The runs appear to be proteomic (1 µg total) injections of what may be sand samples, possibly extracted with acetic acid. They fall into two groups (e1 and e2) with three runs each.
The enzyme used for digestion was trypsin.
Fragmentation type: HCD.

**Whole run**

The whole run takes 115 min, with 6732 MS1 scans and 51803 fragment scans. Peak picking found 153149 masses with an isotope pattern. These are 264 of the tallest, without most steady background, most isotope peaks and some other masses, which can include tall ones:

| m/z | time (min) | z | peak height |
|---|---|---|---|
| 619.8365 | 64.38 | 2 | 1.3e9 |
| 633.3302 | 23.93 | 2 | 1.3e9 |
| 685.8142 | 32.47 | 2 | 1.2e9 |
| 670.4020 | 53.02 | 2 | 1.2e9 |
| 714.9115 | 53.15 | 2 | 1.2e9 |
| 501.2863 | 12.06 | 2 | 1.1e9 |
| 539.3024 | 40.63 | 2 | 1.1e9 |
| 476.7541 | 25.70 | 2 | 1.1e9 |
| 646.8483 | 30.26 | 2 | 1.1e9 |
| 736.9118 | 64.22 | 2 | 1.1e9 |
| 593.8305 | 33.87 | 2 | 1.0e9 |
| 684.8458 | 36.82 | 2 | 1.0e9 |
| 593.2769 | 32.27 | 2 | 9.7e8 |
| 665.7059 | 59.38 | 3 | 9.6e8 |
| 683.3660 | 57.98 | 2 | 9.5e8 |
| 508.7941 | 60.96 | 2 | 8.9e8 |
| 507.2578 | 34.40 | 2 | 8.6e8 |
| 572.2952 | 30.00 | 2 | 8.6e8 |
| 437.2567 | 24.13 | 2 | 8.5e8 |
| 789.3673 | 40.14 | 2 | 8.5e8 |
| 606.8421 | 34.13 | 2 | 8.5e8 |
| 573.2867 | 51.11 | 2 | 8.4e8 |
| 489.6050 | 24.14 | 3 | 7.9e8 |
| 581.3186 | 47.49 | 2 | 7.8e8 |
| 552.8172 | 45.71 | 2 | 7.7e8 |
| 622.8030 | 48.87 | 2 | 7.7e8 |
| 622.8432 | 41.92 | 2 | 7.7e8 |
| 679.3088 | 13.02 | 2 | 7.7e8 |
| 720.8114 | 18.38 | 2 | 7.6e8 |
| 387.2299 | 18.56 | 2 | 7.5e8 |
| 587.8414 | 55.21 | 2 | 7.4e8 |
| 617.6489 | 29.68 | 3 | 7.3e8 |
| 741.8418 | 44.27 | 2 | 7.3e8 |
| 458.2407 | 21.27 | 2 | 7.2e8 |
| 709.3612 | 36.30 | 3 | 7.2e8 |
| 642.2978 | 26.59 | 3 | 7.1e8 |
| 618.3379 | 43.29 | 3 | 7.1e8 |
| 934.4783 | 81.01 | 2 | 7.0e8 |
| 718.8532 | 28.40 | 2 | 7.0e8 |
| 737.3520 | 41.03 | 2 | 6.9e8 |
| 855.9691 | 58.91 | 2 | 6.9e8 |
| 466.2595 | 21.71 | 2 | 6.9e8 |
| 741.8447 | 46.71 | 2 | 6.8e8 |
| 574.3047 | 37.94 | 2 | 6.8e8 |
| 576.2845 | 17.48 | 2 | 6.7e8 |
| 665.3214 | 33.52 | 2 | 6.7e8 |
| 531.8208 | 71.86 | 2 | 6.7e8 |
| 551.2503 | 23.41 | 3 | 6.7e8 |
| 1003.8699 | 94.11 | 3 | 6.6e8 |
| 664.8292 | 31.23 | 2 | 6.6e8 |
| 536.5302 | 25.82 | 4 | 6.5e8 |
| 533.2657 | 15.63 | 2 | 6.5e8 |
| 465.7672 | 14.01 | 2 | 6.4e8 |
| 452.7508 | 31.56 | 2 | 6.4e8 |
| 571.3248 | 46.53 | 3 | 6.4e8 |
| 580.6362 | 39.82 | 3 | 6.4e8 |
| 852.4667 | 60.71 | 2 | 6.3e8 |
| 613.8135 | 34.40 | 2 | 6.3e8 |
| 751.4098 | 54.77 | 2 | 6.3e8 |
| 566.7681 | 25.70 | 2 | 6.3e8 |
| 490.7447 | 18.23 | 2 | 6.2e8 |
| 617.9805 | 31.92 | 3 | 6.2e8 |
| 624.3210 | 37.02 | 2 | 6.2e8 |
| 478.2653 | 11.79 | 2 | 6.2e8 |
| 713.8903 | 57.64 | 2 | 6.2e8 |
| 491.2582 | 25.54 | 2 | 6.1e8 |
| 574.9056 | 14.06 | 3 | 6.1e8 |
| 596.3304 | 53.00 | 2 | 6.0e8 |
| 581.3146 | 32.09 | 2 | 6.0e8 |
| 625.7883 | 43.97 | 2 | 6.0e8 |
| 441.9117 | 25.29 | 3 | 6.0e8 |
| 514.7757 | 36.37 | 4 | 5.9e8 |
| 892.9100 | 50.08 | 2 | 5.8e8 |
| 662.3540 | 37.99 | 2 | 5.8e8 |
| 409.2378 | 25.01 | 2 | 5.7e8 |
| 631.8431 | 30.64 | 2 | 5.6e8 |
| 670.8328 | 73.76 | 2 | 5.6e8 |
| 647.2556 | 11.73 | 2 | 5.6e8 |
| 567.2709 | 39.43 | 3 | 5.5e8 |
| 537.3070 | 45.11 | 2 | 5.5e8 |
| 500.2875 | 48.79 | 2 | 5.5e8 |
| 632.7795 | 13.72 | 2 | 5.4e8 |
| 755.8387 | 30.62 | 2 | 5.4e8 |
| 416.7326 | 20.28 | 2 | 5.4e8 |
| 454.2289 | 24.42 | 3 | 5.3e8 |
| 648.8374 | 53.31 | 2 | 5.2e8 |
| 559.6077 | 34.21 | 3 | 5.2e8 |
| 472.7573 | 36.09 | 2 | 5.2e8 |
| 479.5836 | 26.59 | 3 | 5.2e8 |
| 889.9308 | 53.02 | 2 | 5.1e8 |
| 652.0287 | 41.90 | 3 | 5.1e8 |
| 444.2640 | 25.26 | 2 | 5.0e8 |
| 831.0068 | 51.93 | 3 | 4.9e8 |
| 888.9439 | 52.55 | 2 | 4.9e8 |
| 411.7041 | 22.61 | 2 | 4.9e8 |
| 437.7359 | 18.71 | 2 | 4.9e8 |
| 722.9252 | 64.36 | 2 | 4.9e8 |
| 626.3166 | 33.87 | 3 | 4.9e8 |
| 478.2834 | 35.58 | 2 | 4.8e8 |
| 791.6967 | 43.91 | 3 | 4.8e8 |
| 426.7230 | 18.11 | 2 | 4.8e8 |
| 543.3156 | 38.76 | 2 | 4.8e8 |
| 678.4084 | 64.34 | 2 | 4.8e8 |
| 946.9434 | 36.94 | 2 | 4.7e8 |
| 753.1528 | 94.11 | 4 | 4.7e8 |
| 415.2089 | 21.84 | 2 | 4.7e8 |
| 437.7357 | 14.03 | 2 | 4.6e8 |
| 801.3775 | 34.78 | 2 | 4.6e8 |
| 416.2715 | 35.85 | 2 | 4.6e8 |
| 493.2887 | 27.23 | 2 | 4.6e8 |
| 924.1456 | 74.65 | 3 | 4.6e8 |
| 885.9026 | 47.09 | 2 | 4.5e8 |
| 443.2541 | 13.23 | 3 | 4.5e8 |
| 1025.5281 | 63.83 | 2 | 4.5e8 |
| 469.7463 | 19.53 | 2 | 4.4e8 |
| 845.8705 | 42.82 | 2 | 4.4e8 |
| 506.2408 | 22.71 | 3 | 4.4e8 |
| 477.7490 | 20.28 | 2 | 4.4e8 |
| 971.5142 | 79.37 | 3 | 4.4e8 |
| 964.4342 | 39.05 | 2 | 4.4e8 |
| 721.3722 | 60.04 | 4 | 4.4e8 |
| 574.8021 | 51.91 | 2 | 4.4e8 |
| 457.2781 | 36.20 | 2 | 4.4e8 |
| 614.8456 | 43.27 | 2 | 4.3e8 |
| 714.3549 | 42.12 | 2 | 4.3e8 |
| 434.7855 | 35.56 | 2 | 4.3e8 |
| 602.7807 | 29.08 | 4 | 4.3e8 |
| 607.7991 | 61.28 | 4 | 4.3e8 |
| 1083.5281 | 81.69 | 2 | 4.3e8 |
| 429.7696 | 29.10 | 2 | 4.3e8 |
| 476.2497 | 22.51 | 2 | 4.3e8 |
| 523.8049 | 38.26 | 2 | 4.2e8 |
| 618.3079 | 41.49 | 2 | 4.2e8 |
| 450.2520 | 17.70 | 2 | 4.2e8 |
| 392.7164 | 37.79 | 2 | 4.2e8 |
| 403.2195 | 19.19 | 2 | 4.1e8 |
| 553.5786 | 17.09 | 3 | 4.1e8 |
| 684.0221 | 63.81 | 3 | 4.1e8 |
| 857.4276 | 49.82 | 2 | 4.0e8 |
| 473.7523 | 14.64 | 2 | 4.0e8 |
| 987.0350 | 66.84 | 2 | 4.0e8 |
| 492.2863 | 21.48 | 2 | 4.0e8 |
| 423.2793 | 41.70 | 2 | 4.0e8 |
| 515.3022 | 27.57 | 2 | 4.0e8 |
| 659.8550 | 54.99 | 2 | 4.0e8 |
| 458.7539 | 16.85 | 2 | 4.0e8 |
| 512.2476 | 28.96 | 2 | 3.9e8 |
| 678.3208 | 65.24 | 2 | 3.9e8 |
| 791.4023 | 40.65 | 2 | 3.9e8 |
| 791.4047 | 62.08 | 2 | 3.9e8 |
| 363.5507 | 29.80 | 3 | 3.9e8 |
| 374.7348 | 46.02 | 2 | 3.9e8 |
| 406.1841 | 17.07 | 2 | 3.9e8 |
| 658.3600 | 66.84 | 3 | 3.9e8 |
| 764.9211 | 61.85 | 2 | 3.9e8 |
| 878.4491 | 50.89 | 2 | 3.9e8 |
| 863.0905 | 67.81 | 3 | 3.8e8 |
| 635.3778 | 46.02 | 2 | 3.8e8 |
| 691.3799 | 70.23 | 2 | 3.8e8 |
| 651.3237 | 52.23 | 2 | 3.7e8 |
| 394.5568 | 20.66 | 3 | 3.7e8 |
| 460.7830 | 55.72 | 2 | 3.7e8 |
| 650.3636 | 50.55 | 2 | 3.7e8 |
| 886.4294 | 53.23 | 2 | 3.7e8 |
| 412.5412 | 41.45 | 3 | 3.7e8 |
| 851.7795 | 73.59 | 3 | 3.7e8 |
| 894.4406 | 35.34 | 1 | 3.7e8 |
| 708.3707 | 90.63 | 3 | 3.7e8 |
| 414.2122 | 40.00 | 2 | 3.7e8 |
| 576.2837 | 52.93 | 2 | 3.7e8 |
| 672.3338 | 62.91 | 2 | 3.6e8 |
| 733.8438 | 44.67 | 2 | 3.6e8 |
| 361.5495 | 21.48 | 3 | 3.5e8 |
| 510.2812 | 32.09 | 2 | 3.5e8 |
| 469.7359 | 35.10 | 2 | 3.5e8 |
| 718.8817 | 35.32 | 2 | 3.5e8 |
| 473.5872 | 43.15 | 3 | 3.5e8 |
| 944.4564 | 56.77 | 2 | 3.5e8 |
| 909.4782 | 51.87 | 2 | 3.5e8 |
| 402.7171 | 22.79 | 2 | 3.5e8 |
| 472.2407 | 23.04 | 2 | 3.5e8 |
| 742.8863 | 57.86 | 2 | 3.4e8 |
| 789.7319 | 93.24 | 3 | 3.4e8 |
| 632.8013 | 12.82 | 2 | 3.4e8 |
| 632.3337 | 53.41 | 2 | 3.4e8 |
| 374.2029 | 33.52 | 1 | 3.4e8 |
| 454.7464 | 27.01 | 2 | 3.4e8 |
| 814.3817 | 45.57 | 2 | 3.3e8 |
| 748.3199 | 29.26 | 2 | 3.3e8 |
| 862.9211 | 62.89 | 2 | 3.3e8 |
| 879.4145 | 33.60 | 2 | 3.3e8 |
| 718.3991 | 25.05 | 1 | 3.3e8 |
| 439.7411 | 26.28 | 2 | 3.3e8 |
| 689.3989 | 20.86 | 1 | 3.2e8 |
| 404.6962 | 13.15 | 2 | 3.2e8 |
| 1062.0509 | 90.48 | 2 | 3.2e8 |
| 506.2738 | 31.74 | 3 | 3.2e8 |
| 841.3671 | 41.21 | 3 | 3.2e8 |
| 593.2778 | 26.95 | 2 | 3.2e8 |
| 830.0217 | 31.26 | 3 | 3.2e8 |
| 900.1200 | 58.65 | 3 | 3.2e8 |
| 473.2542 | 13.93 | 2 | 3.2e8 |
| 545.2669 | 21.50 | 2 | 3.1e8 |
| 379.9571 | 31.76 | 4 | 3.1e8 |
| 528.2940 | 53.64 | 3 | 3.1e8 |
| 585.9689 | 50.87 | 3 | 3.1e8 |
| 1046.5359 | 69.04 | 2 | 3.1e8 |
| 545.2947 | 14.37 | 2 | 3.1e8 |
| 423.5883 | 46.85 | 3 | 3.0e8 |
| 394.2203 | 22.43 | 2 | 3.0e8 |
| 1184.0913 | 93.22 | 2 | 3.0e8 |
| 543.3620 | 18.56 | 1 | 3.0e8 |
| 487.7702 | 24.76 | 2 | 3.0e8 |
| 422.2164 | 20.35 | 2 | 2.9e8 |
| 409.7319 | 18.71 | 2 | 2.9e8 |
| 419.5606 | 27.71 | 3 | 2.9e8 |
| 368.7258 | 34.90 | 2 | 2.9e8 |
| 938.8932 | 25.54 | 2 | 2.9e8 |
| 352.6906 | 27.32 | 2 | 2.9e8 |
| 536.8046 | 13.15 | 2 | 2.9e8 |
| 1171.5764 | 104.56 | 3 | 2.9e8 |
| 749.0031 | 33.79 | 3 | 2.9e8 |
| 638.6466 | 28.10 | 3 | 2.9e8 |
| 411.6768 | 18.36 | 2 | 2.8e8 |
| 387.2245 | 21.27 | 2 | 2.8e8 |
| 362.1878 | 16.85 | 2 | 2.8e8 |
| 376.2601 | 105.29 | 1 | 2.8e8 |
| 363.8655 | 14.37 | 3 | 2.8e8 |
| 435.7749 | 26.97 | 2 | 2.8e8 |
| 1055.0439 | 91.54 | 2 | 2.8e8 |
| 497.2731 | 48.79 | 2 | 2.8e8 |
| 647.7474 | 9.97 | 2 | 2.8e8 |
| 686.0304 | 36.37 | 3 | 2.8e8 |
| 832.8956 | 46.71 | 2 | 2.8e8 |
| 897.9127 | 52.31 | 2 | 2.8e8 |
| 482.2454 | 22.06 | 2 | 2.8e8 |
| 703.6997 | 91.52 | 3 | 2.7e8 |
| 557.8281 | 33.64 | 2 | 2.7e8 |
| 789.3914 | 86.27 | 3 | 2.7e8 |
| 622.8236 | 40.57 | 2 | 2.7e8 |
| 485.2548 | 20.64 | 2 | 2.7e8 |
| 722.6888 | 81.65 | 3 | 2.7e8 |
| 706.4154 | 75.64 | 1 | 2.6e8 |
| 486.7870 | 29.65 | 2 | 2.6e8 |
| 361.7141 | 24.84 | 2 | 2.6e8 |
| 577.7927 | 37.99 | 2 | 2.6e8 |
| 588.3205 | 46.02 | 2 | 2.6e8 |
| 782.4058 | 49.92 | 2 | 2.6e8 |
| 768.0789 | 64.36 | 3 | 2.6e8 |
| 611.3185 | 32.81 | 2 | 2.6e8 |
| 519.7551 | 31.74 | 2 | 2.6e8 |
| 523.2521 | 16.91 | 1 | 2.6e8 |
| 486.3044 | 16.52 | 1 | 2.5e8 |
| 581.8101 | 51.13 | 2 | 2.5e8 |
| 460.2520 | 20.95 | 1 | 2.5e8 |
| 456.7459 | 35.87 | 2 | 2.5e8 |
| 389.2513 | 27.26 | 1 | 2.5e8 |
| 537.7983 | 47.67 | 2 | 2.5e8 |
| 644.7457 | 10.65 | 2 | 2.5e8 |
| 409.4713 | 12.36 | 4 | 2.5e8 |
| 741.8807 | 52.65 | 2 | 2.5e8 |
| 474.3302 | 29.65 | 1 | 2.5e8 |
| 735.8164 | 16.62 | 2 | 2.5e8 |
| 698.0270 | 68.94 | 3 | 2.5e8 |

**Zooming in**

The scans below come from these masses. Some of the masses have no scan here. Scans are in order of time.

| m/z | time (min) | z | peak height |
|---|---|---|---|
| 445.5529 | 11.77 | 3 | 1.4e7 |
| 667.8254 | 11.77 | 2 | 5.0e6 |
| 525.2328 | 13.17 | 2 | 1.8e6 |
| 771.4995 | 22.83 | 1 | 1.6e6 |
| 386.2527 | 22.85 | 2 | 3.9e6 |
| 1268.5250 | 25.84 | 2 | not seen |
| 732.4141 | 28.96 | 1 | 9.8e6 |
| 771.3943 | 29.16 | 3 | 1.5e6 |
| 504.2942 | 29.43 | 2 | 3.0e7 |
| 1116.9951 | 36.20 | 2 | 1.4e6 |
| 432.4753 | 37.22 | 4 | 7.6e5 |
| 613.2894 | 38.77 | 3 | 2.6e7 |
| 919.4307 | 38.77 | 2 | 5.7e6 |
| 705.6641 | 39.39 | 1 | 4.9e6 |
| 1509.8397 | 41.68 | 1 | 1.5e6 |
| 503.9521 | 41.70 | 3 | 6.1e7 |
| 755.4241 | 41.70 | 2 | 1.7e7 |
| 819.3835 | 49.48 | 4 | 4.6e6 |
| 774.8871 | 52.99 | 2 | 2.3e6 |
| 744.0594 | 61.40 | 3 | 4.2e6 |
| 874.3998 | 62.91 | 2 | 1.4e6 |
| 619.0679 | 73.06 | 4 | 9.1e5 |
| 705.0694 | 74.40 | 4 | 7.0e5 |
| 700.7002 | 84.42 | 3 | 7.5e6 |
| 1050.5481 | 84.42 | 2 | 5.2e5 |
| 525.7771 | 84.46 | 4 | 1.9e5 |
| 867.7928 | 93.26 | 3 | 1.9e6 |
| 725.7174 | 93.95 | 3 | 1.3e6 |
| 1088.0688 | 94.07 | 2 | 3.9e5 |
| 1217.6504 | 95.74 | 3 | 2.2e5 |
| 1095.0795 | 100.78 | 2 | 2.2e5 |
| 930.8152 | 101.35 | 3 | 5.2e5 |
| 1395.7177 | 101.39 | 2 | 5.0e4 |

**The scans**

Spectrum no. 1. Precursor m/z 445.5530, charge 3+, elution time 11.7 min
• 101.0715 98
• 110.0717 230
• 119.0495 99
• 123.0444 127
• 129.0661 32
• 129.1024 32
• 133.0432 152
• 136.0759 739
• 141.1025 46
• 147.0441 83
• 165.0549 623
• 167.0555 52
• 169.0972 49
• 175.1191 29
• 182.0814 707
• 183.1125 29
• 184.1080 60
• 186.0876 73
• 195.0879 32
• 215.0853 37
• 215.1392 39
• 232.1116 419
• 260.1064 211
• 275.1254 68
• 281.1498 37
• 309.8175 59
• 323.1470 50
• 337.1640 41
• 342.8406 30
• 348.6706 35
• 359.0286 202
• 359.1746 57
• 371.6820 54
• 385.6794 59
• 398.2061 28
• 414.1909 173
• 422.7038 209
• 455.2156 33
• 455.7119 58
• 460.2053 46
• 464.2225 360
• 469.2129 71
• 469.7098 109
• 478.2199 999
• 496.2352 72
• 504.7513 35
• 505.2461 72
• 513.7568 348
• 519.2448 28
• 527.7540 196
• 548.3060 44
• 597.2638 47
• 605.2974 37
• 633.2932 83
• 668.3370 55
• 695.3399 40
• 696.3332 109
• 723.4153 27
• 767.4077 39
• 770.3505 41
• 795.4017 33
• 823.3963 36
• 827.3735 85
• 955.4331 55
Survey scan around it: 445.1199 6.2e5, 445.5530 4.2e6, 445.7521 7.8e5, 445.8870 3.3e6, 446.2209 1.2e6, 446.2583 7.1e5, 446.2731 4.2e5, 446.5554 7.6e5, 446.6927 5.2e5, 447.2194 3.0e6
Best candidate: C[Carbamidomethyl]VVHHHGQVVY
Conf.: firm
Peak assignments: 182.08 is y1, 281.15 is y2, 260.11 is b2, 359.17 is b3, 496.24 is b4, 633.29 is b5, 770.35 is b6, 385.68 is b6++, 827.37 is b7, 414.19 is b7++, 955.43 is b8, 478.22 is b8++, 527.75 is b9++, 469.21 is b8-H2O++, 469.71 is b8-NH3++, 519.24 is b9-NH3++, 133.04 is a1, 232.11 is a2, 605.30 is a5, 186.09 is GQ internal, 195.09 is HG internal, 275.13 is HH internal, 323.15 is HGQ internal, 460.21 is HHGQ internal, 101.07 is imm. Q, 110.07 is imm. H, 136.08 is imm. Y

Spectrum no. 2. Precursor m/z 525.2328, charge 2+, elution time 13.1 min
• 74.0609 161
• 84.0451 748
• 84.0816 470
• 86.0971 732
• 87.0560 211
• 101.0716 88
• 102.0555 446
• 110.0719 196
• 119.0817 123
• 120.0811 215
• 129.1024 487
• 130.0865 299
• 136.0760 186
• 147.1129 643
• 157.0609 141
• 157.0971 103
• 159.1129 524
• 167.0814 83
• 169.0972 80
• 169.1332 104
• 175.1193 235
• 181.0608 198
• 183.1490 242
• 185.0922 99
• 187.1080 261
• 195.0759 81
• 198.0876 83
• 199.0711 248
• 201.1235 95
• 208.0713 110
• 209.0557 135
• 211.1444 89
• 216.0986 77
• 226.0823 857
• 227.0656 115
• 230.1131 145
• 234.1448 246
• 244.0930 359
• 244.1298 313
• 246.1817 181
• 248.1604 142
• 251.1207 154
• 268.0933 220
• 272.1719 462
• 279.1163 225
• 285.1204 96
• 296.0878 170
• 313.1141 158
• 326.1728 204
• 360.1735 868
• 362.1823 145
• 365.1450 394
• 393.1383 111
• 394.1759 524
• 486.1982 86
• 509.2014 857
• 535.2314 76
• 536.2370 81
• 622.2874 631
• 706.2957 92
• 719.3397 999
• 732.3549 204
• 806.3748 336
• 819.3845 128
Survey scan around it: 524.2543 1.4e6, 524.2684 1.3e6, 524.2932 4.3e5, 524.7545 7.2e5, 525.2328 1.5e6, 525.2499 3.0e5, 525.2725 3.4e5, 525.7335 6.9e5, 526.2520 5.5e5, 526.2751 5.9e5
Best candidate: ENSPLDC[Carbamidomethyl]SK
Conf.: firm
Peak assignments: 147.11 is y1, 234.14 is y2, 394.18 is y3, 509.20 is y4, 622.29 is y5, 719.34 is y6, 360.17 is y6++, 806.37 is y7, 244.09 is b2, 129.10 is y1-H2O, 130.09 is y1-NH3, 226.08 is b2-H2O, 227.07 is b2-NH3, 313.11 is b3-H2O, 102.06 is a1, 216.10 is a2, 157.10 is SP-CO internal, 167.08 is SP-H2O internal, 183.15 is PL-CO internal, 185.09 is SP internal, 211.14 is PL internal, 326.17 is PLD internal, 486.20 is PLDC[Carbamidomethyl] internal, 84.05 is imm. E-H2O, 84.08 is imm. K-NH3, 86.10 is imm. L/I, 87.06 is imm. N

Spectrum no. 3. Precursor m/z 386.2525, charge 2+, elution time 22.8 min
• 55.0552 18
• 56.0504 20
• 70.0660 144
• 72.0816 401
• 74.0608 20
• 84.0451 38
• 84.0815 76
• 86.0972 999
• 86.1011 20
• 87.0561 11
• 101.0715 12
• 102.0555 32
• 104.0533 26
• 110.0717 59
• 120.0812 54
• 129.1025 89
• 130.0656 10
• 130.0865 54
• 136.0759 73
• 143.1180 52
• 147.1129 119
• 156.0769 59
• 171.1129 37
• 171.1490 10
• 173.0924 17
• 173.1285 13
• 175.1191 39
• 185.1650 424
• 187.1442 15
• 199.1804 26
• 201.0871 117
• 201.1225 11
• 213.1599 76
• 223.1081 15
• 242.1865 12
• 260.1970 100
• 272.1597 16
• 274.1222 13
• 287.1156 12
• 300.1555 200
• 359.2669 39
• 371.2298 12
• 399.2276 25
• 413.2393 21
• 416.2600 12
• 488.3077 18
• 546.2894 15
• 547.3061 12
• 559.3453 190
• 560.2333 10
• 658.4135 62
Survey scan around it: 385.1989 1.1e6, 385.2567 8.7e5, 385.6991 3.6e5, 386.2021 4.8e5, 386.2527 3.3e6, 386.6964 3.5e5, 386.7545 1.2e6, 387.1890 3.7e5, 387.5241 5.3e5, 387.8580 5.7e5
Best candidate: LVAEVIK
Conf.: firm
Peak assignments: 147.11 is y1, 260.20 is y2, 359.27 is y3, 488.31 is y4, 559.35 is y5, 658.41 is y6, 213.16 is b2, 413.24 is b4, 129.10 is y1-H2O, 130.09 is y1-NH3, 242.19 is y2-H2O, 185.17 is a2, 143.12 is VA-CO internal, 171.11 is VA internal, 173.09 is AE-CO internal, 201.09 is AE internal, 300.16 is VAE internal, 72.08 is imm. V, 84.05 is imm. E-H2O, 84.08 is imm. K-NH3, 86.10 is imm. L/I, 102.06 is imm. E

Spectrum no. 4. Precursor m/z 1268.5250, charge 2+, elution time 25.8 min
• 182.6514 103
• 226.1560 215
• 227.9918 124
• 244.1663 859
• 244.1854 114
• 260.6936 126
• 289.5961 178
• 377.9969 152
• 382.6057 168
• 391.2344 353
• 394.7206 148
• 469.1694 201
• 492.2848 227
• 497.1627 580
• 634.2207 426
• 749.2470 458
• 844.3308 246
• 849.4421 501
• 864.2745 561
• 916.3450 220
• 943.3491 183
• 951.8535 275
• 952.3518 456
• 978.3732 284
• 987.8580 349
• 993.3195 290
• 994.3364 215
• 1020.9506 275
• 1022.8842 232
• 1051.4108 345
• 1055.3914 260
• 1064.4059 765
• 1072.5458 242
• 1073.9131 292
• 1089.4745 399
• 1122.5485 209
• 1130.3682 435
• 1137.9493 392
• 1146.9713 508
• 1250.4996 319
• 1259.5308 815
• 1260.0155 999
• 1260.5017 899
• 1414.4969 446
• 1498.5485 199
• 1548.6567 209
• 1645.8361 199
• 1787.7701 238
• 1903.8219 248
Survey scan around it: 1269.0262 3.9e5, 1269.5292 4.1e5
Best candidate: [Acetyl]-SDDHHDDEHFHTGDSGAAATFPK
Conf.: firm
Peak assignments: 244.17 is y2, 391.23 is y3, 492.28 is y4, 849.44 is y9, 1122.55 is y12, 1787.77 is y17, 497.16 is b4, 634.22 is b5, 749.25 is b6, 864.27 is b7, 993.32 is b8, 1130.37 is b9, 1414.50 is b11, 916.35 is b16++, 951.85 is b17++, 1022.88 is b19++, 226.16 is y2-H2O, 978.37 is b18-H2O++, 1064.41 is b20-H2O++, 1137.95 is b21-H2O++, 469.17 is a4, 1259.53 is prec-H2O++, 1260.02 is prec-NH3++, 952.35 is b17++ isotope

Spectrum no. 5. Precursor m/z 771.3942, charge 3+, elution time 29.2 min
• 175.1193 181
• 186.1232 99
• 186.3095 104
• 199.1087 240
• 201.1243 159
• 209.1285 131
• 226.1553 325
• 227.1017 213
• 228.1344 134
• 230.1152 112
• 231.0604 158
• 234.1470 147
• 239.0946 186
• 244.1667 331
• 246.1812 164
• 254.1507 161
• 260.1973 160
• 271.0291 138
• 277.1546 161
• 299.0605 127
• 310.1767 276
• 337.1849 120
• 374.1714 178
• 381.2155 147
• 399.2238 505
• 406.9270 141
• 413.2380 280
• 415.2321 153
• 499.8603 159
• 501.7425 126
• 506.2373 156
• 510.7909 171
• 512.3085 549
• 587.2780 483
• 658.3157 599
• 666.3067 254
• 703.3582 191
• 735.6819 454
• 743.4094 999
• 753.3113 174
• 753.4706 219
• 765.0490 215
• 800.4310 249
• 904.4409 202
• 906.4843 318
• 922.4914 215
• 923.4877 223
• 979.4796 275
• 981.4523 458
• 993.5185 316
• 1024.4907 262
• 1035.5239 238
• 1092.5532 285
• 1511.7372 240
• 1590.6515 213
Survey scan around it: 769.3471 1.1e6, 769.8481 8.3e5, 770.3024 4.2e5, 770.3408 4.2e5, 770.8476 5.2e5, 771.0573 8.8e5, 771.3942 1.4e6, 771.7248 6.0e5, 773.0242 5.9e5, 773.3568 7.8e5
Best candidate: KPEFVQAPQNHETTLEESVK with an M+1 precursor
Conf.: fair
Peak assignments: 246.18 is y2, 906.48 is y8, 1035.52 is y9, 1511.74 is y13, 226.16 is b2, 800.43 is b7, 209.13 is b2-NH3, 337.18 is b3-H2O, 1024.49 is b18-H2O++, 765.05 is prec-H2O+++, 374.17 is PEF internal

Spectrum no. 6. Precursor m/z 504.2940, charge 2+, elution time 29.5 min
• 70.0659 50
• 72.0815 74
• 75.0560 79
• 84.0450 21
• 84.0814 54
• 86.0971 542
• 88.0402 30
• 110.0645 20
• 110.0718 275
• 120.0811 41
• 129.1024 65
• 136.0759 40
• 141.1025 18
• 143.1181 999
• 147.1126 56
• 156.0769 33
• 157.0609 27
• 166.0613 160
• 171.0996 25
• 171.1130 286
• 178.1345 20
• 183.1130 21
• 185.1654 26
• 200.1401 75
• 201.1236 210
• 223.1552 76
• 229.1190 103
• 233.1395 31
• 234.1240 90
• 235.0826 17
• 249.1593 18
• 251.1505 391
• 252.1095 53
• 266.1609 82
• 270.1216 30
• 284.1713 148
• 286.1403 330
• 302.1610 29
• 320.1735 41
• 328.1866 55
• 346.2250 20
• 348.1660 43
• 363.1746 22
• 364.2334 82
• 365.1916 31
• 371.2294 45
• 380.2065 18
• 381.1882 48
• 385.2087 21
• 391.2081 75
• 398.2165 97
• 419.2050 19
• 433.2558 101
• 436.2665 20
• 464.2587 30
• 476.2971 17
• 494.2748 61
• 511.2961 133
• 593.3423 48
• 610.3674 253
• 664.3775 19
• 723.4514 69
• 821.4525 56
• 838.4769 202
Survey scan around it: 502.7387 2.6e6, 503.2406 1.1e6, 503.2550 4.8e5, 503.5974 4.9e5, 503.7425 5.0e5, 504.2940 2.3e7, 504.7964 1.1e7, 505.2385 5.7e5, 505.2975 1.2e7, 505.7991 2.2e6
Best candidate: none found

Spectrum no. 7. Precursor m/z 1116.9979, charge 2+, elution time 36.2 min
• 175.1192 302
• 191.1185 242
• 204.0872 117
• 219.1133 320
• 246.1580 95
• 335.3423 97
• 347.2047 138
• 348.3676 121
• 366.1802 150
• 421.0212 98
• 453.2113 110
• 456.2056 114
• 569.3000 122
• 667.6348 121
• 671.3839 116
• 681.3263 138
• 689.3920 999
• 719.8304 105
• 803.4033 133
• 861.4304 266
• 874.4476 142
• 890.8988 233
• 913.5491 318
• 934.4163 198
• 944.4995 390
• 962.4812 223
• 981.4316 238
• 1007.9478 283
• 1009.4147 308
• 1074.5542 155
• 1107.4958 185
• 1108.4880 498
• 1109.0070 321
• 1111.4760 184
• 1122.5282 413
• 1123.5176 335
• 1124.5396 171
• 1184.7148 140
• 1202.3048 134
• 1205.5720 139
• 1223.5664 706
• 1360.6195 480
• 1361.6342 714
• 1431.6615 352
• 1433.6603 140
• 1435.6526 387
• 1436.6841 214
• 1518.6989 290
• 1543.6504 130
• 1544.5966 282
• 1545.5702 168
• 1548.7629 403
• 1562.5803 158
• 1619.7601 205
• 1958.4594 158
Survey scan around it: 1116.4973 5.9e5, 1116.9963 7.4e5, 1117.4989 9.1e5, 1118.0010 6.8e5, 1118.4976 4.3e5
Best candidate: AFFSC[Carbamidomethyl]TSAHTC[Carbamidomethyl]TGDGTALTAR with an M+1 precursor
Conf.: firm
Peak assignments: 175.12 is y1, 246.16 is y2, 347.20 is y3, 689.39 is y7, 861.43 is y9, 962.48 is y10, 1122.53 is y11, 1223.57 is y12, 1360.62 is y13, 1431.66 is y14, 1518.70 is y15, 1619.76 is y16, 219.11 is b2, 366.18 is b3, 453.21 is b4, 1009.41 is b9, 671.38 is y7-H2O, 1205.57 is y12-H2O, 191.12 is a2, 1107.50 is prec-H2O++, 1361.63 is y13 isotope

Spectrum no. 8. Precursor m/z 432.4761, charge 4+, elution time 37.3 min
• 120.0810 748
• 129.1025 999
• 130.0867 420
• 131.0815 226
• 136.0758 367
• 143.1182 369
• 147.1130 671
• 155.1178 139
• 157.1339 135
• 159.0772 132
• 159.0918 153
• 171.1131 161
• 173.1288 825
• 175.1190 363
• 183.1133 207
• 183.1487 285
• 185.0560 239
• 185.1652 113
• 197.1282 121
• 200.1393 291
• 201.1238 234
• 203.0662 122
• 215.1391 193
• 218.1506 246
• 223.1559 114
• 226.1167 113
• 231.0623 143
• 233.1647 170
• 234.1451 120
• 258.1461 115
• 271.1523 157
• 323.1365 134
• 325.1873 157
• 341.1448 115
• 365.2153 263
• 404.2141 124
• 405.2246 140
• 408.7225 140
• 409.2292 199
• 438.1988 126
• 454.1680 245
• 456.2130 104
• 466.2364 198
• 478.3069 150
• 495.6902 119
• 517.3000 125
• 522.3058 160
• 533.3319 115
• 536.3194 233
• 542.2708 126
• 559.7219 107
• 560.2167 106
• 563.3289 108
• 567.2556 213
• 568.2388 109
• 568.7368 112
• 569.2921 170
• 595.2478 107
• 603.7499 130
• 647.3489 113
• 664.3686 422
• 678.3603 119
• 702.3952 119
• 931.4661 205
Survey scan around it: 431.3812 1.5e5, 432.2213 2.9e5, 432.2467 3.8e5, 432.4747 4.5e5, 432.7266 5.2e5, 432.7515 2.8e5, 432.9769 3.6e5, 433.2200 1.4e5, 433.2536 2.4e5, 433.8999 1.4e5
Best candidate: DDKPINIDNSHIFAK
Conf.: firm
Peak assignments: 147.11 is y1, 218.15 is y2, 365.22 is y3, 183.11 is y3++, 478.31 is y4, 702.40 is y6, 408.72 is y7++, 931.47 is y8, 466.24 is y8++, 231.06 is b2, 456.21 is b4, 569.29 is b5, 129.10 is y1-H2O, 130.09 is y1-NH3, 200.14 is y2-H2O, 201.12 is y2-NH3, 341.14 is b3-H2O, 438.20 is b4-H2O, 203.07 is a2, 325.19 is PIN internal, 454.17 is DNSH internal, 120.08 is imm. F

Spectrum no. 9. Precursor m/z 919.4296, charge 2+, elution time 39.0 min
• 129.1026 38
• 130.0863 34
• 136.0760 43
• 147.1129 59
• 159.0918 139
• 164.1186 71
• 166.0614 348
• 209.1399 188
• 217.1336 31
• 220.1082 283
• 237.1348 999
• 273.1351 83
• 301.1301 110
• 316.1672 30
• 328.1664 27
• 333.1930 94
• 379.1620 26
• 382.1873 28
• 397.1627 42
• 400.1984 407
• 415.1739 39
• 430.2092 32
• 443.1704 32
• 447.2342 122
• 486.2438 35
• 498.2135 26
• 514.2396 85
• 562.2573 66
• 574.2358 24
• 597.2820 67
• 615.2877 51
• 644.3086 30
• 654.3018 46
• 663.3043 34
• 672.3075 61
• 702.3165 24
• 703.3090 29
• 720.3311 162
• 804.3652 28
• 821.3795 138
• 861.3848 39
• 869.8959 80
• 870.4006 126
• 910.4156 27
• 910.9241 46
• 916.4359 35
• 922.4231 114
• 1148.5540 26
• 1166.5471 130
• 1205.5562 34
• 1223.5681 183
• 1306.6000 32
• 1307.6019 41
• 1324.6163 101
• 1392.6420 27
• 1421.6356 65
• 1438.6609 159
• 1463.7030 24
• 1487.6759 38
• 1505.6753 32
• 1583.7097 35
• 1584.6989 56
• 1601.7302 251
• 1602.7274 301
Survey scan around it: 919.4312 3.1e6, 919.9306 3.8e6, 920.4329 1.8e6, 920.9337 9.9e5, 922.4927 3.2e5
Best candidate: VHYNTGPFTTGTDNWK
Conf.: firm
Peak assignments: 147.11 is y1, 333.19 is y2, 447.23 is y3, 562.26 is y4, 663.30 is y5, 720.33 is y6, 821.38 is y7, 922.42 is y8, 1166.55 is y10, 1223.57 is y11, 1324.62 is y12, 1438.66 is y13, 1601.73 is y14, 869.90 is y15++, 237.13 is b2, 400.20 is b3, 514.24 is b4, 615.29 is b5, 672.31 is b6, 916.44 is b8, 1505.68 is b14, 129.10 is y1-H2O, 130.09 is y1-NH3, 316.17 is y2-NH3, 430.21 is y3-NH3, 702.32 is y6-H2O, 703.31 is y6-NH3, 1205.56 is y11-H2O, 1306.60 is y12-H2O, 1307.60 is y12-NH3, 1421.64 is y13-NH3, 1583.71 is y14-H2O, 1584.70 is y14-NH3, 861.38 is y15-NH3++, 382.19 is b3-H2O, 597.28 is b5-H2O, 654.30 is b6-H2O, 209.14 is a2, 486.24 is a4, 910.42 is prec-H2O++, 910.92 is prec-NH3++, 273.14 is HY-CO internal, 301.13 is HY internal, 379.16 is YNT internal, 415.17 is HYN internal, 136.08 is imm. Y, 159.09 is imm. W, 870.40 is y15++ isotope, 1602.73 is y14 isotope

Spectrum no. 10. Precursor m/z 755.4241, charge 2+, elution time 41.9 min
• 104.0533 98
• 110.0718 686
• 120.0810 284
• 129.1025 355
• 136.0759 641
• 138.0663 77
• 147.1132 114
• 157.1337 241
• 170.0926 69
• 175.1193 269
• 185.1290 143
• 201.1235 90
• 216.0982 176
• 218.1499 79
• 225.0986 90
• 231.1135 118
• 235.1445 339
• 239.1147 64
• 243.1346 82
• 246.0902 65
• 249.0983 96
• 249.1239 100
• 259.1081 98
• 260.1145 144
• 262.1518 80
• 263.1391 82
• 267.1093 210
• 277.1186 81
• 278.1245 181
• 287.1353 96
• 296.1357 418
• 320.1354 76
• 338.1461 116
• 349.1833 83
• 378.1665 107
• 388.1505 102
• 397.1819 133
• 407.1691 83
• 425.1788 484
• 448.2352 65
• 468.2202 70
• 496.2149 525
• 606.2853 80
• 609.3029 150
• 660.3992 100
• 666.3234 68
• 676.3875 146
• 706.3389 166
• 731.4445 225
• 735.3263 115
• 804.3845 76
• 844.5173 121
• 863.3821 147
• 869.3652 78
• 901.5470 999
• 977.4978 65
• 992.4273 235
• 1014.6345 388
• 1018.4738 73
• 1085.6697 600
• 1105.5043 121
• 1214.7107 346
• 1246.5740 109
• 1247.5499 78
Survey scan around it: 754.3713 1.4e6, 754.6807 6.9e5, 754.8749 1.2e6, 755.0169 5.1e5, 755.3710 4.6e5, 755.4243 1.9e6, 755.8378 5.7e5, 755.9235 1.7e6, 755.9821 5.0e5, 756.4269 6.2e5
Best candidate: ASHEAIGLATVTALR
Conf.: firm
Peak assignments: 175.12 is y1, 660.40 is y6, 731.44 is y7, 844.52 is y8, 901.55 is y9, 1014.63 is y10, 1085.67 is y11, 1214.71 is y12, 676.39 is y13++, 296.14 is b3, 425.18 is b4, 496.21 is b5, 609.30 is b6, 666.32 is b7, 278.12 is b3-H2O, 407.17 is b4-H2O, 397.18 is a4, 468.22 is a5, 157.13 is AI-CO internal, 185.13 is AI internal, 201.12 is TV internal, 225.10 is SH internal, 239.11 is HE-CO internal, 249.10 is HE-H2O internal, 267.11 is HE internal, 320.14 is HEA-H2O internal, 338.15 is HEA internal, 110.07 is imm. H

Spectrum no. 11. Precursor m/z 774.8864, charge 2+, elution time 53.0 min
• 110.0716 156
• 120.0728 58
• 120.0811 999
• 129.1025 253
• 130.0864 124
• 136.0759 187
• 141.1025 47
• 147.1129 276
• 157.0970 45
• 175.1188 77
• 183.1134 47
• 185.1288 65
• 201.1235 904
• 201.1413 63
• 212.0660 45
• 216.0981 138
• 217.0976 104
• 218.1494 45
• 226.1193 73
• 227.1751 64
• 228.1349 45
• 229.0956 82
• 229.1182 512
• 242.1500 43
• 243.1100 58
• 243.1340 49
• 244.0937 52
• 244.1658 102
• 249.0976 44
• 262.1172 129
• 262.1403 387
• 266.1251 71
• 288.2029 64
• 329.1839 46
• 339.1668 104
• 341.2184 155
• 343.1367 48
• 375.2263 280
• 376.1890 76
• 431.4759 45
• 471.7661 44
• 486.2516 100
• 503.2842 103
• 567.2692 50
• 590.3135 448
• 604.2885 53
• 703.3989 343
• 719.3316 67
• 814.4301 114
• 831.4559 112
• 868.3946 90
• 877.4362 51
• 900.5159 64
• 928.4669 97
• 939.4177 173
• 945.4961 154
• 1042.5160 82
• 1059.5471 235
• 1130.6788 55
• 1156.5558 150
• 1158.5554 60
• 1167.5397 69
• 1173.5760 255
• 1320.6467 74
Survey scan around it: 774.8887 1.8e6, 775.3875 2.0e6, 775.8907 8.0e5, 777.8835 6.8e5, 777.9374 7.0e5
Best candidate: DLFNNNQLSQLDK
Conf.: firm
Peak assignments: 147.11 is y1, 262.14 is y2, 375.23 is y3, 503.28 is y4, 590.31 is y5, 703.40 is y6, 831.46 is y7, 945.50 is y8, 1059.55 is y9, 1173.58 is y10, 1320.65 is y11, 229.12 is b2, 376.19 is b3, 129.10 is y1-H2O, 130.09 is y1-NH3, 486.25 is y4-NH3, 814.43 is y7-NH3, 928.47 is y8-NH3, 1042.52 is y9-NH3, 1156.56 is b10-H2O, 201.12 is a2, 216.10 is SQ internal, 242.15 is QL internal, 243.11 is NQ internal, 262.12 is FN internal, 329.18 is QLS internal, 343.14 is NNN internal, 120.08 is imm. F

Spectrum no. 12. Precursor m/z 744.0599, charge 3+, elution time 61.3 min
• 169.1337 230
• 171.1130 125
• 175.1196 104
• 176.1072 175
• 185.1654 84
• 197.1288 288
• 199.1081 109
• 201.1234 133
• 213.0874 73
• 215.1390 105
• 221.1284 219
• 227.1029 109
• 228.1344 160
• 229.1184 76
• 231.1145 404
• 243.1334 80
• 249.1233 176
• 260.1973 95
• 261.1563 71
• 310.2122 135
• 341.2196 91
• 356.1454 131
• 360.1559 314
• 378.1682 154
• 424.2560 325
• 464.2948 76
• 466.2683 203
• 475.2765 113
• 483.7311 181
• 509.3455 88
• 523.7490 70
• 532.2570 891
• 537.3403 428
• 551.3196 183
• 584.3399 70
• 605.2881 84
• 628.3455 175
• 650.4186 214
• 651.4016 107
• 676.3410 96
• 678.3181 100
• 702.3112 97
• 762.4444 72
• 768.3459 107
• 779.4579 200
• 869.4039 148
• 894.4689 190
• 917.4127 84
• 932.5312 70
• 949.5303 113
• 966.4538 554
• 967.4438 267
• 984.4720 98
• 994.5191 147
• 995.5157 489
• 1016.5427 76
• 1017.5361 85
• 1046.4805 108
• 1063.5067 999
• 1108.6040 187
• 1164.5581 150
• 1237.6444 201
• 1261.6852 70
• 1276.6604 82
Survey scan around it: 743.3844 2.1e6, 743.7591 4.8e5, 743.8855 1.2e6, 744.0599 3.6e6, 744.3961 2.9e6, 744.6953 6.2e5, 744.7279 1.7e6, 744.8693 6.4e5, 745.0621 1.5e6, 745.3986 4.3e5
Best candidate: PVLNILETSVTPPTYNETNK
Conf.: firm
Peak assignments: 261.16 is y2, 605.29 is y5, 768.35 is y6, 869.40 is y7, 966.45 is y8, 483.73 is y8++, 1063.51 is y9, 532.26 is y9++, 1164.56 is y10, 197.13 is b2, 310.21 is b3, 424.26 is b4, 537.34 is b5, 650.42 is b6, 779.46 is b7, 1046.48 is y9-NH3, 523.75 is y9-NH3++, 762.44 is b7-NH3, 949.53 is b9-H2O, 169.13 is a2, 509.35 is a5, 171.11 is TP-CO internal, 199.11 is TP internal, 201.12 is VT internal, 215.14 is LE-CO internal, 228.13 is LN internal, 243.13 is LE internal, 341.22 is LNI internal, 702.31 is PPTYNE internal

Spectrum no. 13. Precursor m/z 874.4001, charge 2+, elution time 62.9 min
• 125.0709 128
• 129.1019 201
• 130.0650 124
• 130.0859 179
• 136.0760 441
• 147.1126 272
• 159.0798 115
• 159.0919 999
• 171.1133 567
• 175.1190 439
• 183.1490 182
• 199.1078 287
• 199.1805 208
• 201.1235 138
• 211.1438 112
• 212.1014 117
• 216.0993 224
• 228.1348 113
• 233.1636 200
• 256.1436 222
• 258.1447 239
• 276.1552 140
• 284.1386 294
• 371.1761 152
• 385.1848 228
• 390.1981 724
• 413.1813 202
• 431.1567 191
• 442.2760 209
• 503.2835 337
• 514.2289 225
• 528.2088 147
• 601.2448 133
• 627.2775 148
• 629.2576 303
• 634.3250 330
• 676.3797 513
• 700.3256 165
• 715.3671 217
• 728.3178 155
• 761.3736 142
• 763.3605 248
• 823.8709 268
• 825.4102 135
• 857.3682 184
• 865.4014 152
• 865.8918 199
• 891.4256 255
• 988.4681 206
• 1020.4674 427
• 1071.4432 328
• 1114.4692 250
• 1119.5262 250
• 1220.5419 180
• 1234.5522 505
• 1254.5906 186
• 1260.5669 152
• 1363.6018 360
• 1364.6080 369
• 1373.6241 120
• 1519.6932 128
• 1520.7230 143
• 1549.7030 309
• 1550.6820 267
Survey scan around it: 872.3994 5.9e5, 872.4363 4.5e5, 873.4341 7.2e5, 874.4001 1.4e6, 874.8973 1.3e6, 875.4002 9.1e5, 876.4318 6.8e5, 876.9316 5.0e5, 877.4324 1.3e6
Best candidate: TPWEDVEQEMINEK
Conf.: firm
Peak assignments: 147.11 is y1, 276.16 is y2, 390.20 is y3, 503.28 is y4, 634.33 is y5, 763.36 is y6, 891.43 is y7, 1020.47 is y8, 1119.53 is y9, 1234.55 is y10, 1363.60 is y11, 823.87 is y13++, 199.11 is b2, 385.18 is b3, 514.23 is b4, 629.26 is b5, 728.32 is b6, 857.37 is b7, 1114.47 is b9, 129.10 is y1-H2O, 130.09 is y1-NH3, 258.14 is y2-H2O, 171.11 is a2, 700.33 is a6, 865.89 is prec-NH3++, 228.13 is IN internal, 256.14 is PW-CO internal, 284.14 is PW internal, 413.18 is PWE internal, 431.16 is WED internal, 528.21 is PWED internal, 627.28 is PWEDV internal, 159.09 is imm. W, 1364.61 is y11 isotope

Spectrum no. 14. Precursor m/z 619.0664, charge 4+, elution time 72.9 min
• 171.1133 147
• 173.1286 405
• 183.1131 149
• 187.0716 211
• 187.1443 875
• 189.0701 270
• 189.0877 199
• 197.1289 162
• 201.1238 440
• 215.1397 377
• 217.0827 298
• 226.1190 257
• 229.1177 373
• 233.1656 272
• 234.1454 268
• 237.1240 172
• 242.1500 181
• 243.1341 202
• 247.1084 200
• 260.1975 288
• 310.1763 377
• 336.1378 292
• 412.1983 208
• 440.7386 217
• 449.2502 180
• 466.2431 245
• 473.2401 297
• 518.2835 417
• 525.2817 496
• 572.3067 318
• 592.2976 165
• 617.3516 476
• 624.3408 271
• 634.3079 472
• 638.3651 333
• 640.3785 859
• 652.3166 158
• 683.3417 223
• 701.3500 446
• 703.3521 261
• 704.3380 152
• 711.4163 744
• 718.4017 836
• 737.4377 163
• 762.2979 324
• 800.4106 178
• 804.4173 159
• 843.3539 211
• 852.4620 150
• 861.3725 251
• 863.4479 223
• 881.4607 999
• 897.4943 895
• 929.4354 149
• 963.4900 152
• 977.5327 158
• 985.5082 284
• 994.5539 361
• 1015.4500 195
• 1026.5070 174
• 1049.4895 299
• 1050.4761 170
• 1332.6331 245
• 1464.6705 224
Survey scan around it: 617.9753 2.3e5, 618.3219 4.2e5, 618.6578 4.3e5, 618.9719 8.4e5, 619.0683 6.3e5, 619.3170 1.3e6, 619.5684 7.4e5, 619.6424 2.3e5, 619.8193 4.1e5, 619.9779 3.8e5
Best candidate: LGAEVTAVEFLGHVGGMGIDGEVSK with an M+1 precursor
Conf.: good
Peak assignments: 234.15 is y2, 634.31 is y6, 804.42 is y8, 1049.49 is y11, 701.35 is y21+++, 171.11 is b2, 242.15 is b3, 863.45 is b18++, 624.34 is b7-H2O, 852.46 is b9-H2O
Looks chimeric with: MGFIETSHFVDAAGIWAGSHLVK/4 at m/z 619.06, with 189.07 is b2, 336.14 is b3, 640.38 is y6, 711.42 is y7, 897.49 is y8, 1050.48 is b9

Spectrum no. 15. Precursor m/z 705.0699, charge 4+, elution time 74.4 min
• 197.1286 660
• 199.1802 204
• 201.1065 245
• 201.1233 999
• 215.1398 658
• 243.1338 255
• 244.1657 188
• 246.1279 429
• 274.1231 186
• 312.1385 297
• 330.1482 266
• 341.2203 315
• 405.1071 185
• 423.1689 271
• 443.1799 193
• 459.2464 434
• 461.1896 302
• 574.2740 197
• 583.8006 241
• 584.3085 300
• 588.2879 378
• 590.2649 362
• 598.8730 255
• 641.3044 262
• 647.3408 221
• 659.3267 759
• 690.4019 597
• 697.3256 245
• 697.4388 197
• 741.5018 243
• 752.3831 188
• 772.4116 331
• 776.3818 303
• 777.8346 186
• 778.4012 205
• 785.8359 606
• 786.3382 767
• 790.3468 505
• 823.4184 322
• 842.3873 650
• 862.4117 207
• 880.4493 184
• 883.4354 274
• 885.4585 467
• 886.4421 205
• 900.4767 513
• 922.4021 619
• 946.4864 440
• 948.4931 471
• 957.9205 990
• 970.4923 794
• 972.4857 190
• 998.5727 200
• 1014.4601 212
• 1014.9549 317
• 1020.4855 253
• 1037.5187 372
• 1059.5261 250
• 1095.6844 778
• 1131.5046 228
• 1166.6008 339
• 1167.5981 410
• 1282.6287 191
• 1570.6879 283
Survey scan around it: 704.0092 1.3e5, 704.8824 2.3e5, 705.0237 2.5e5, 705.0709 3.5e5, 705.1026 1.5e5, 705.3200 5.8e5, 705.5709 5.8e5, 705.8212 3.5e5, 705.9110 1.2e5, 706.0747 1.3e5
Best candidate: TVEPMTMIAC[Carbamidomethyl]LC[Carbamidomethyl]EDEHQIAEFHR
Conf.: firm
Peak assignments: 459.25 is y3, 588.29 is y4, 659.33 is y5, 772.41 is y6, 900.48 is y7, 1037.52 is y8, 641.30 is y10++, 1570.69 is y12, 785.84 is y12++, 842.39 is y13++, 922.40 is y14++, 957.92 is y15++, 1014.46 is y16++, 201.12 is b2, 790.35 is b7, 883.44 is y7-NH3, 1020.49 is y8-NH3, 312.14 is PMT-H2O internal, 330.15 is PMT internal, 405.11 is C[Carbamidomethyl]ED internal, 461.19 is PMTM internal, 574.27 is PMTMI internal, 786.34 is y12++ isotope, 1014.95 is y16++ isotope

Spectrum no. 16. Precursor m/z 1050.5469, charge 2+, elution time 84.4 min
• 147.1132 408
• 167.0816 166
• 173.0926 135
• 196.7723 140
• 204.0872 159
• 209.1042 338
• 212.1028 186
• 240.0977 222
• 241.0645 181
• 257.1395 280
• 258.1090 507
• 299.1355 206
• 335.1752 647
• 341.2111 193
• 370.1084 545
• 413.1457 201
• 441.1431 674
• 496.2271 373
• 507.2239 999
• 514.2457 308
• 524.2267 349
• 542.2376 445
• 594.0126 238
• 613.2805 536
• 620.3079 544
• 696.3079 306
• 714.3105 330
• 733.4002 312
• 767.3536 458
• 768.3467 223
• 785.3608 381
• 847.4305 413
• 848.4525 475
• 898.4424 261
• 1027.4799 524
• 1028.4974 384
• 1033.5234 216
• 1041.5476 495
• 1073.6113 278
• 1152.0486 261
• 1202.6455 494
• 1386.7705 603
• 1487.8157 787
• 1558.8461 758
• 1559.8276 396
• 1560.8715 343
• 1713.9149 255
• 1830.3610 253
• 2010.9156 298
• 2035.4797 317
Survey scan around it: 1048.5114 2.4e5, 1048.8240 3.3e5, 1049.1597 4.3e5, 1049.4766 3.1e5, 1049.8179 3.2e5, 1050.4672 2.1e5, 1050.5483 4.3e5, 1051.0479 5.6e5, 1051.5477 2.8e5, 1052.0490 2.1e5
Best candidate: EQFHATAIEILNLLGDGMK
Conf.: firm
Peak assignments: 147.11 is y1, 335.18 is y3, 507.22 is y5, 620.31 is y6, 733.40 is y7, 847.43 is y8, 1073.61 is y10, 1202.65 is y11, 1386.77 is y13, 1487.82 is y14, 1558.85 is y15, 848.45 is y16++, 258.11 is b2, 542.24 is b4, 613.28 is b5, 785.36 is b7, 898.44 is b8, 1027.48 is b9, 514.25 is b9++, 240.10 is b2-H2O, 524.23 is b4-H2O, 696.31 is b6-H2O, 767.35 is b7-H2O, 1041.55 is prec-H2O++, 173.09 is AT internal, 209.10 is HA internal

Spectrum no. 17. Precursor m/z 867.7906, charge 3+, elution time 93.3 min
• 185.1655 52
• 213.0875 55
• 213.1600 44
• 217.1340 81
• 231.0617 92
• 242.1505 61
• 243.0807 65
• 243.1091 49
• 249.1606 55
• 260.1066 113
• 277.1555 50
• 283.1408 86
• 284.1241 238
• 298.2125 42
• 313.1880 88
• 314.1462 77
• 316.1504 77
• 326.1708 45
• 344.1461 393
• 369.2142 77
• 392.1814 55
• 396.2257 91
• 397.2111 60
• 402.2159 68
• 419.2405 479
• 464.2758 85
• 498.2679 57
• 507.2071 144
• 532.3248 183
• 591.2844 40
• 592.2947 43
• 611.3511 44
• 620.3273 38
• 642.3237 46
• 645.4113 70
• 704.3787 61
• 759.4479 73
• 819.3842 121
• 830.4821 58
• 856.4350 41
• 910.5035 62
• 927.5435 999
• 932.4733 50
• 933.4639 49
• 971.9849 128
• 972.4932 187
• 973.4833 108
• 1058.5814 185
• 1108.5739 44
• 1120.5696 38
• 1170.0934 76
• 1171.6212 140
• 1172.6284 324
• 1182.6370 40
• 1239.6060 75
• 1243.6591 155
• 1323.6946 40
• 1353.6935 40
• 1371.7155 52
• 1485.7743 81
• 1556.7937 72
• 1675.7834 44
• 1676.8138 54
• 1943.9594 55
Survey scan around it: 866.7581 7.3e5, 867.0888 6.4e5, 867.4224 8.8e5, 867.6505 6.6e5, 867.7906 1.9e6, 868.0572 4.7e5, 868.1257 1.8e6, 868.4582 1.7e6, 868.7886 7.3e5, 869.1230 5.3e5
Best candidate: DDLYLQALLANQANMPANLLPFR
Conf.: firm
Peak assignments: 419.24 is y3, 532.32 is y4, 645.41 is y5, 759.45 is y6, 830.48 is y7, 927.54 is y8, 464.28 is y8++, 1058.58 is y9, 1172.63 is y10, 1243.66 is y11, 1371.72 is y12, 1485.77 is y13, 1556.79 is y14, 231.06 is b2, 344.15 is b3, 507.21 is b4, 819.38 is b7, 932.47 is b8, 402.22 is y3-NH3, 910.50 is y8-NH3, 316.15 is a3, 242.15 is LQ internal, 243.11 is NQ internal, 249.16 is LY-CO internal, 277.16 is LY internal, 283.14 is PAN internal, 298.21 is ALL internal, 313.19 is LQA internal, 314.15 is ANQ internal, 392.18 is DLY internal, 396.23 is PANL internal

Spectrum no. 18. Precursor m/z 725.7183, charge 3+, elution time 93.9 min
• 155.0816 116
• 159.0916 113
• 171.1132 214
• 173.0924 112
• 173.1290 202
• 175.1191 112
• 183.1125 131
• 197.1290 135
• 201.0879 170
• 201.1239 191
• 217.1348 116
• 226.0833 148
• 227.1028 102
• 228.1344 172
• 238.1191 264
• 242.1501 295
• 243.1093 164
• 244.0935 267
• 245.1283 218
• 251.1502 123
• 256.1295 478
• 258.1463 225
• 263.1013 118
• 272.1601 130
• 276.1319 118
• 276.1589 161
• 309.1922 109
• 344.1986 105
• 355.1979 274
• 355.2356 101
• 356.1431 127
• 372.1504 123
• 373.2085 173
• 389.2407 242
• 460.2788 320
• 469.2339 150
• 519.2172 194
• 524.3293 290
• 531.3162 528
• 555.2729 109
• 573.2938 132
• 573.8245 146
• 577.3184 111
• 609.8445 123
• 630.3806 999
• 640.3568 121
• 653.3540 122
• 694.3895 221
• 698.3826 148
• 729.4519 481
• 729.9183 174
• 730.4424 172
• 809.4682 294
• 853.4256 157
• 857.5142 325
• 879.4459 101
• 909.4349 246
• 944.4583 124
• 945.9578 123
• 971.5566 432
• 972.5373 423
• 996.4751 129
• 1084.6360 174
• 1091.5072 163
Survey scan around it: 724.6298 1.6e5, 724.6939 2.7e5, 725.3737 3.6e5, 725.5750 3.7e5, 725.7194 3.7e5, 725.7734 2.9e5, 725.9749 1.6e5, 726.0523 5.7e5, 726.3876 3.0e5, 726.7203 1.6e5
Best candidate: ATTVAEFQNELNQVVAALEK
Conf.: firm
Peak assignments: 276.16 is y2, 389.24 is y3, 460.28 is y4, 531.32 is y5, 630.38 is y6, 729.45 is y7, 857.51 is y8, 971.56 is y9, 1084.64 is y10, 173.09 is b2, 373.21 is b4, 573.29 is b6, 1091.51 is b10, 258.15 is y2-H2O, 155.08 is b2-H2O, 256.13 is b3-H2O, 355.20 is b4-H2O, 555.27 is b6-H2O, 944.46 is b9-H2O, 171.11 is VA internal, 173.13 is TV-CO internal, 183.11 is TV-H2O internal, 201.09 is AE internal, 201.12 is TV internal, 226.08 is NE-H2O internal, 228.13 is LN internal, 242.15 is VAA internal, 243.11 is QN internal, 244.09 is NE internal, 272.16 is TVA internal, 355.24 is VAAL internal, 372.15 is QNE internal

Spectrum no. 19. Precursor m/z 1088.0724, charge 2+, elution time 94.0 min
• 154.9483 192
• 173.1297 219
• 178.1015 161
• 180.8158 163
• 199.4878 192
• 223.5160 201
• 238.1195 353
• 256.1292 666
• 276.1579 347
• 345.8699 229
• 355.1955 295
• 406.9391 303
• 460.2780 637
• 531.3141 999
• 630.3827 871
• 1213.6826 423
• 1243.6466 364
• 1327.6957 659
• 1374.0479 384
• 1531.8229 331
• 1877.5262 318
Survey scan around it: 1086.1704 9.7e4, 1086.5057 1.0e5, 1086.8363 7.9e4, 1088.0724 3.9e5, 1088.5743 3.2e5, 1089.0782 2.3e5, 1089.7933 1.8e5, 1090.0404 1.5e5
Same neutral mass as scan 18, at another charge and at about the same time. Shared peaks include scan 18's y2, y4, y5 and y6.
Best candidate: ATTVAEFQNELNQVVAALEK
Conf.: good
Peak assignments: 276.16 is y2, 460.28 is y4, 531.31 is y5, 630.38 is y6, 1213.68 is y11, 256.13 is b3-H2O, 355.20 is b4-H2O

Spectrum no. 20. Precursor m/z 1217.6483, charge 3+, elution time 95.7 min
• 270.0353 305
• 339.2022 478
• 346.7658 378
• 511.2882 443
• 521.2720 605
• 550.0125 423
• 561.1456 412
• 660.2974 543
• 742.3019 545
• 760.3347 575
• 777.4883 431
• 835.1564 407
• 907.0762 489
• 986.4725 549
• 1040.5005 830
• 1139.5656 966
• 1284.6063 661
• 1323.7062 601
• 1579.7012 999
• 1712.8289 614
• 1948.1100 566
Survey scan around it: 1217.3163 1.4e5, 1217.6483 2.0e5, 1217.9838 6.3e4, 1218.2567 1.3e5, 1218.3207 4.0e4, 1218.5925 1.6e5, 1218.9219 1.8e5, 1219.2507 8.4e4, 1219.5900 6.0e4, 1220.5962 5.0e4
Best candidate: TQISIVPFSDNVIAPLQLSSSQLAVDQYLTSWK with an M+2 precursor
Conf.: tentative
Peak assignments: 521.27 is y4, 1040.50 is y8, 1139.57 is y9, 1323.71 is y11, 1712.83 is y15, 339.20 is PLQ internal, 660.30 is PFSDNV internal

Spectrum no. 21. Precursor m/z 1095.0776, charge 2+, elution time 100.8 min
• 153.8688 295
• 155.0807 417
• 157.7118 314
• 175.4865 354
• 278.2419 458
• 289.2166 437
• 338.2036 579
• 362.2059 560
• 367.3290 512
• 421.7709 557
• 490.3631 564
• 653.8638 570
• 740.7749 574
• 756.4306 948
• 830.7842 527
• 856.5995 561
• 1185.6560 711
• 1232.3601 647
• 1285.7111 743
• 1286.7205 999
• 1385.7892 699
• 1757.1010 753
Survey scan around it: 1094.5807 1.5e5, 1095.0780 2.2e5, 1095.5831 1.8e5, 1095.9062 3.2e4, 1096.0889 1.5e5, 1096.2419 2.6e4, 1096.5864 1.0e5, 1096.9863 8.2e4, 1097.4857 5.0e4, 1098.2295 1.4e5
Best candidate: unassigned

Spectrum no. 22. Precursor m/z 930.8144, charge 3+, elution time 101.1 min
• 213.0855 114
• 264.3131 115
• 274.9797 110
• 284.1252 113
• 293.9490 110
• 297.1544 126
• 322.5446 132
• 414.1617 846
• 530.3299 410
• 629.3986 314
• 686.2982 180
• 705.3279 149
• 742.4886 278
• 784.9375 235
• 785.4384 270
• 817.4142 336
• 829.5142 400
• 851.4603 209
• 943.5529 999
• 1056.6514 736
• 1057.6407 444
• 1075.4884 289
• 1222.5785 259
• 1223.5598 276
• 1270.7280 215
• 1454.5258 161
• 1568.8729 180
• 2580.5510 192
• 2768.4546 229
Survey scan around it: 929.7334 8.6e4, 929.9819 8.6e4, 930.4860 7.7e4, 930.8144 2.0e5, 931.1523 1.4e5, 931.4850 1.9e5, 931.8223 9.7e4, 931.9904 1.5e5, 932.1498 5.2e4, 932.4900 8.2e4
Best candidate: LPDGSTFVEEFPSNDVLNSLVEIIR
Conf.: good
Peak assignments: 530.33 is y4, 629.40 is y5, 742.49 is y6, 829.51 is y7, 943.55 is y8, 1056.65 is y9, 1270.73 is y11, 1568.87 is y14, 784.94 is y14++, 817.41 is b8, 1075.49 is b10, 1222.58 is b11, 213.09 is PD internal, 414.16 is PSND internal, 785.44 is y14++ isotope

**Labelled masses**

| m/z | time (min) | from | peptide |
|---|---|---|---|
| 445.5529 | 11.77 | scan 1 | C[Carbamidomethyl]VVHHHGQVVY |
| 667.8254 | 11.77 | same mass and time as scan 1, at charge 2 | C[Carbamidomethyl]VVHHHGQVVY |
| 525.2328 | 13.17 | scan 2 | ENSPLDC[Carbamidomethyl]SK |
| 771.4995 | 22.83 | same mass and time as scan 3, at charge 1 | LVAEVIK |
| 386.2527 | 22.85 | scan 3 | LVAEVIK |
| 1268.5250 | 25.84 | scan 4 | [Acetyl]-SDDHHDDEHFHTGDSGAAATFPK |
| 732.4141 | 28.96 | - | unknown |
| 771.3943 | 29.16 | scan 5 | KPEFVQAPQNHETTLEESVK with an M+1 precursor (uncertain) |
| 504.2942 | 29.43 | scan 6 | unknown |
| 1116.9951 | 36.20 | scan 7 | AFFSC[Carbamidomethyl]TSAHTC[Carbamidomethyl]TGDGTALTAR with an M+1 precursor |
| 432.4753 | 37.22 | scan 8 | DDKPINIDNSHIFAK |
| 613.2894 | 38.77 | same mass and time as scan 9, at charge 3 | VHYNTGPFTTGTDNWK |
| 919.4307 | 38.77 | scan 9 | VHYNTGPFTTGTDNWK |
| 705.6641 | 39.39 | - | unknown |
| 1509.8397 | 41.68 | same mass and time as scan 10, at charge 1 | ASHEAIGLATVTALR |
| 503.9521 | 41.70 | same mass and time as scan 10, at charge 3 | ASHEAIGLATVTALR |
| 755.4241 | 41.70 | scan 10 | ASHEAIGLATVTALR |
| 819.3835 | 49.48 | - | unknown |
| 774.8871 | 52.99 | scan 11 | DLFNNNQLSQLDK |
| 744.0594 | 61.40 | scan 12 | PVLNILETSVTPPTYNETNK |
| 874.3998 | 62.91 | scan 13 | TPWEDVEQEMINEK |
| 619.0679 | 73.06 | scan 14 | LGAEVTAVEFLGHVGGMGIDGEVSK with an M+1 precursor |
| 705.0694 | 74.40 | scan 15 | TVEPMTMIAC[Carbamidomethyl]LC[Carbamidomethyl]EDEHQIAEFHR |
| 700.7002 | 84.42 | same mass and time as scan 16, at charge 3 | EQFHATAIEILNLLGDGMK |
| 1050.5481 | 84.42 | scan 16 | EQFHATAIEILNLLGDGMK |
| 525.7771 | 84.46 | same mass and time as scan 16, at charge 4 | EQFHATAIEILNLLGDGMK |
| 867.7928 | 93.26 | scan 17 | DDLYLQALLANQANMPANLLPFR |
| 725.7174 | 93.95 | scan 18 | ATTVAEFQNELNQVVAALEK |
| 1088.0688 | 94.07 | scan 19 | ATTVAEFQNELNQVVAALEK |
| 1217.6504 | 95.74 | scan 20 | TQISIVPFSDNVIAPLQLSSSQLAVDQYLTSWK with an M+2 precursor (uncertain) |
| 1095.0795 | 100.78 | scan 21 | unknown |
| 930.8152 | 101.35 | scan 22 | LPDGSTFVEEFPSNDVLNSLVEIIR |
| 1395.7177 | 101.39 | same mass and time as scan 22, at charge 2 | LPDGSTFVEEFPSNDVLNSLVEIIR |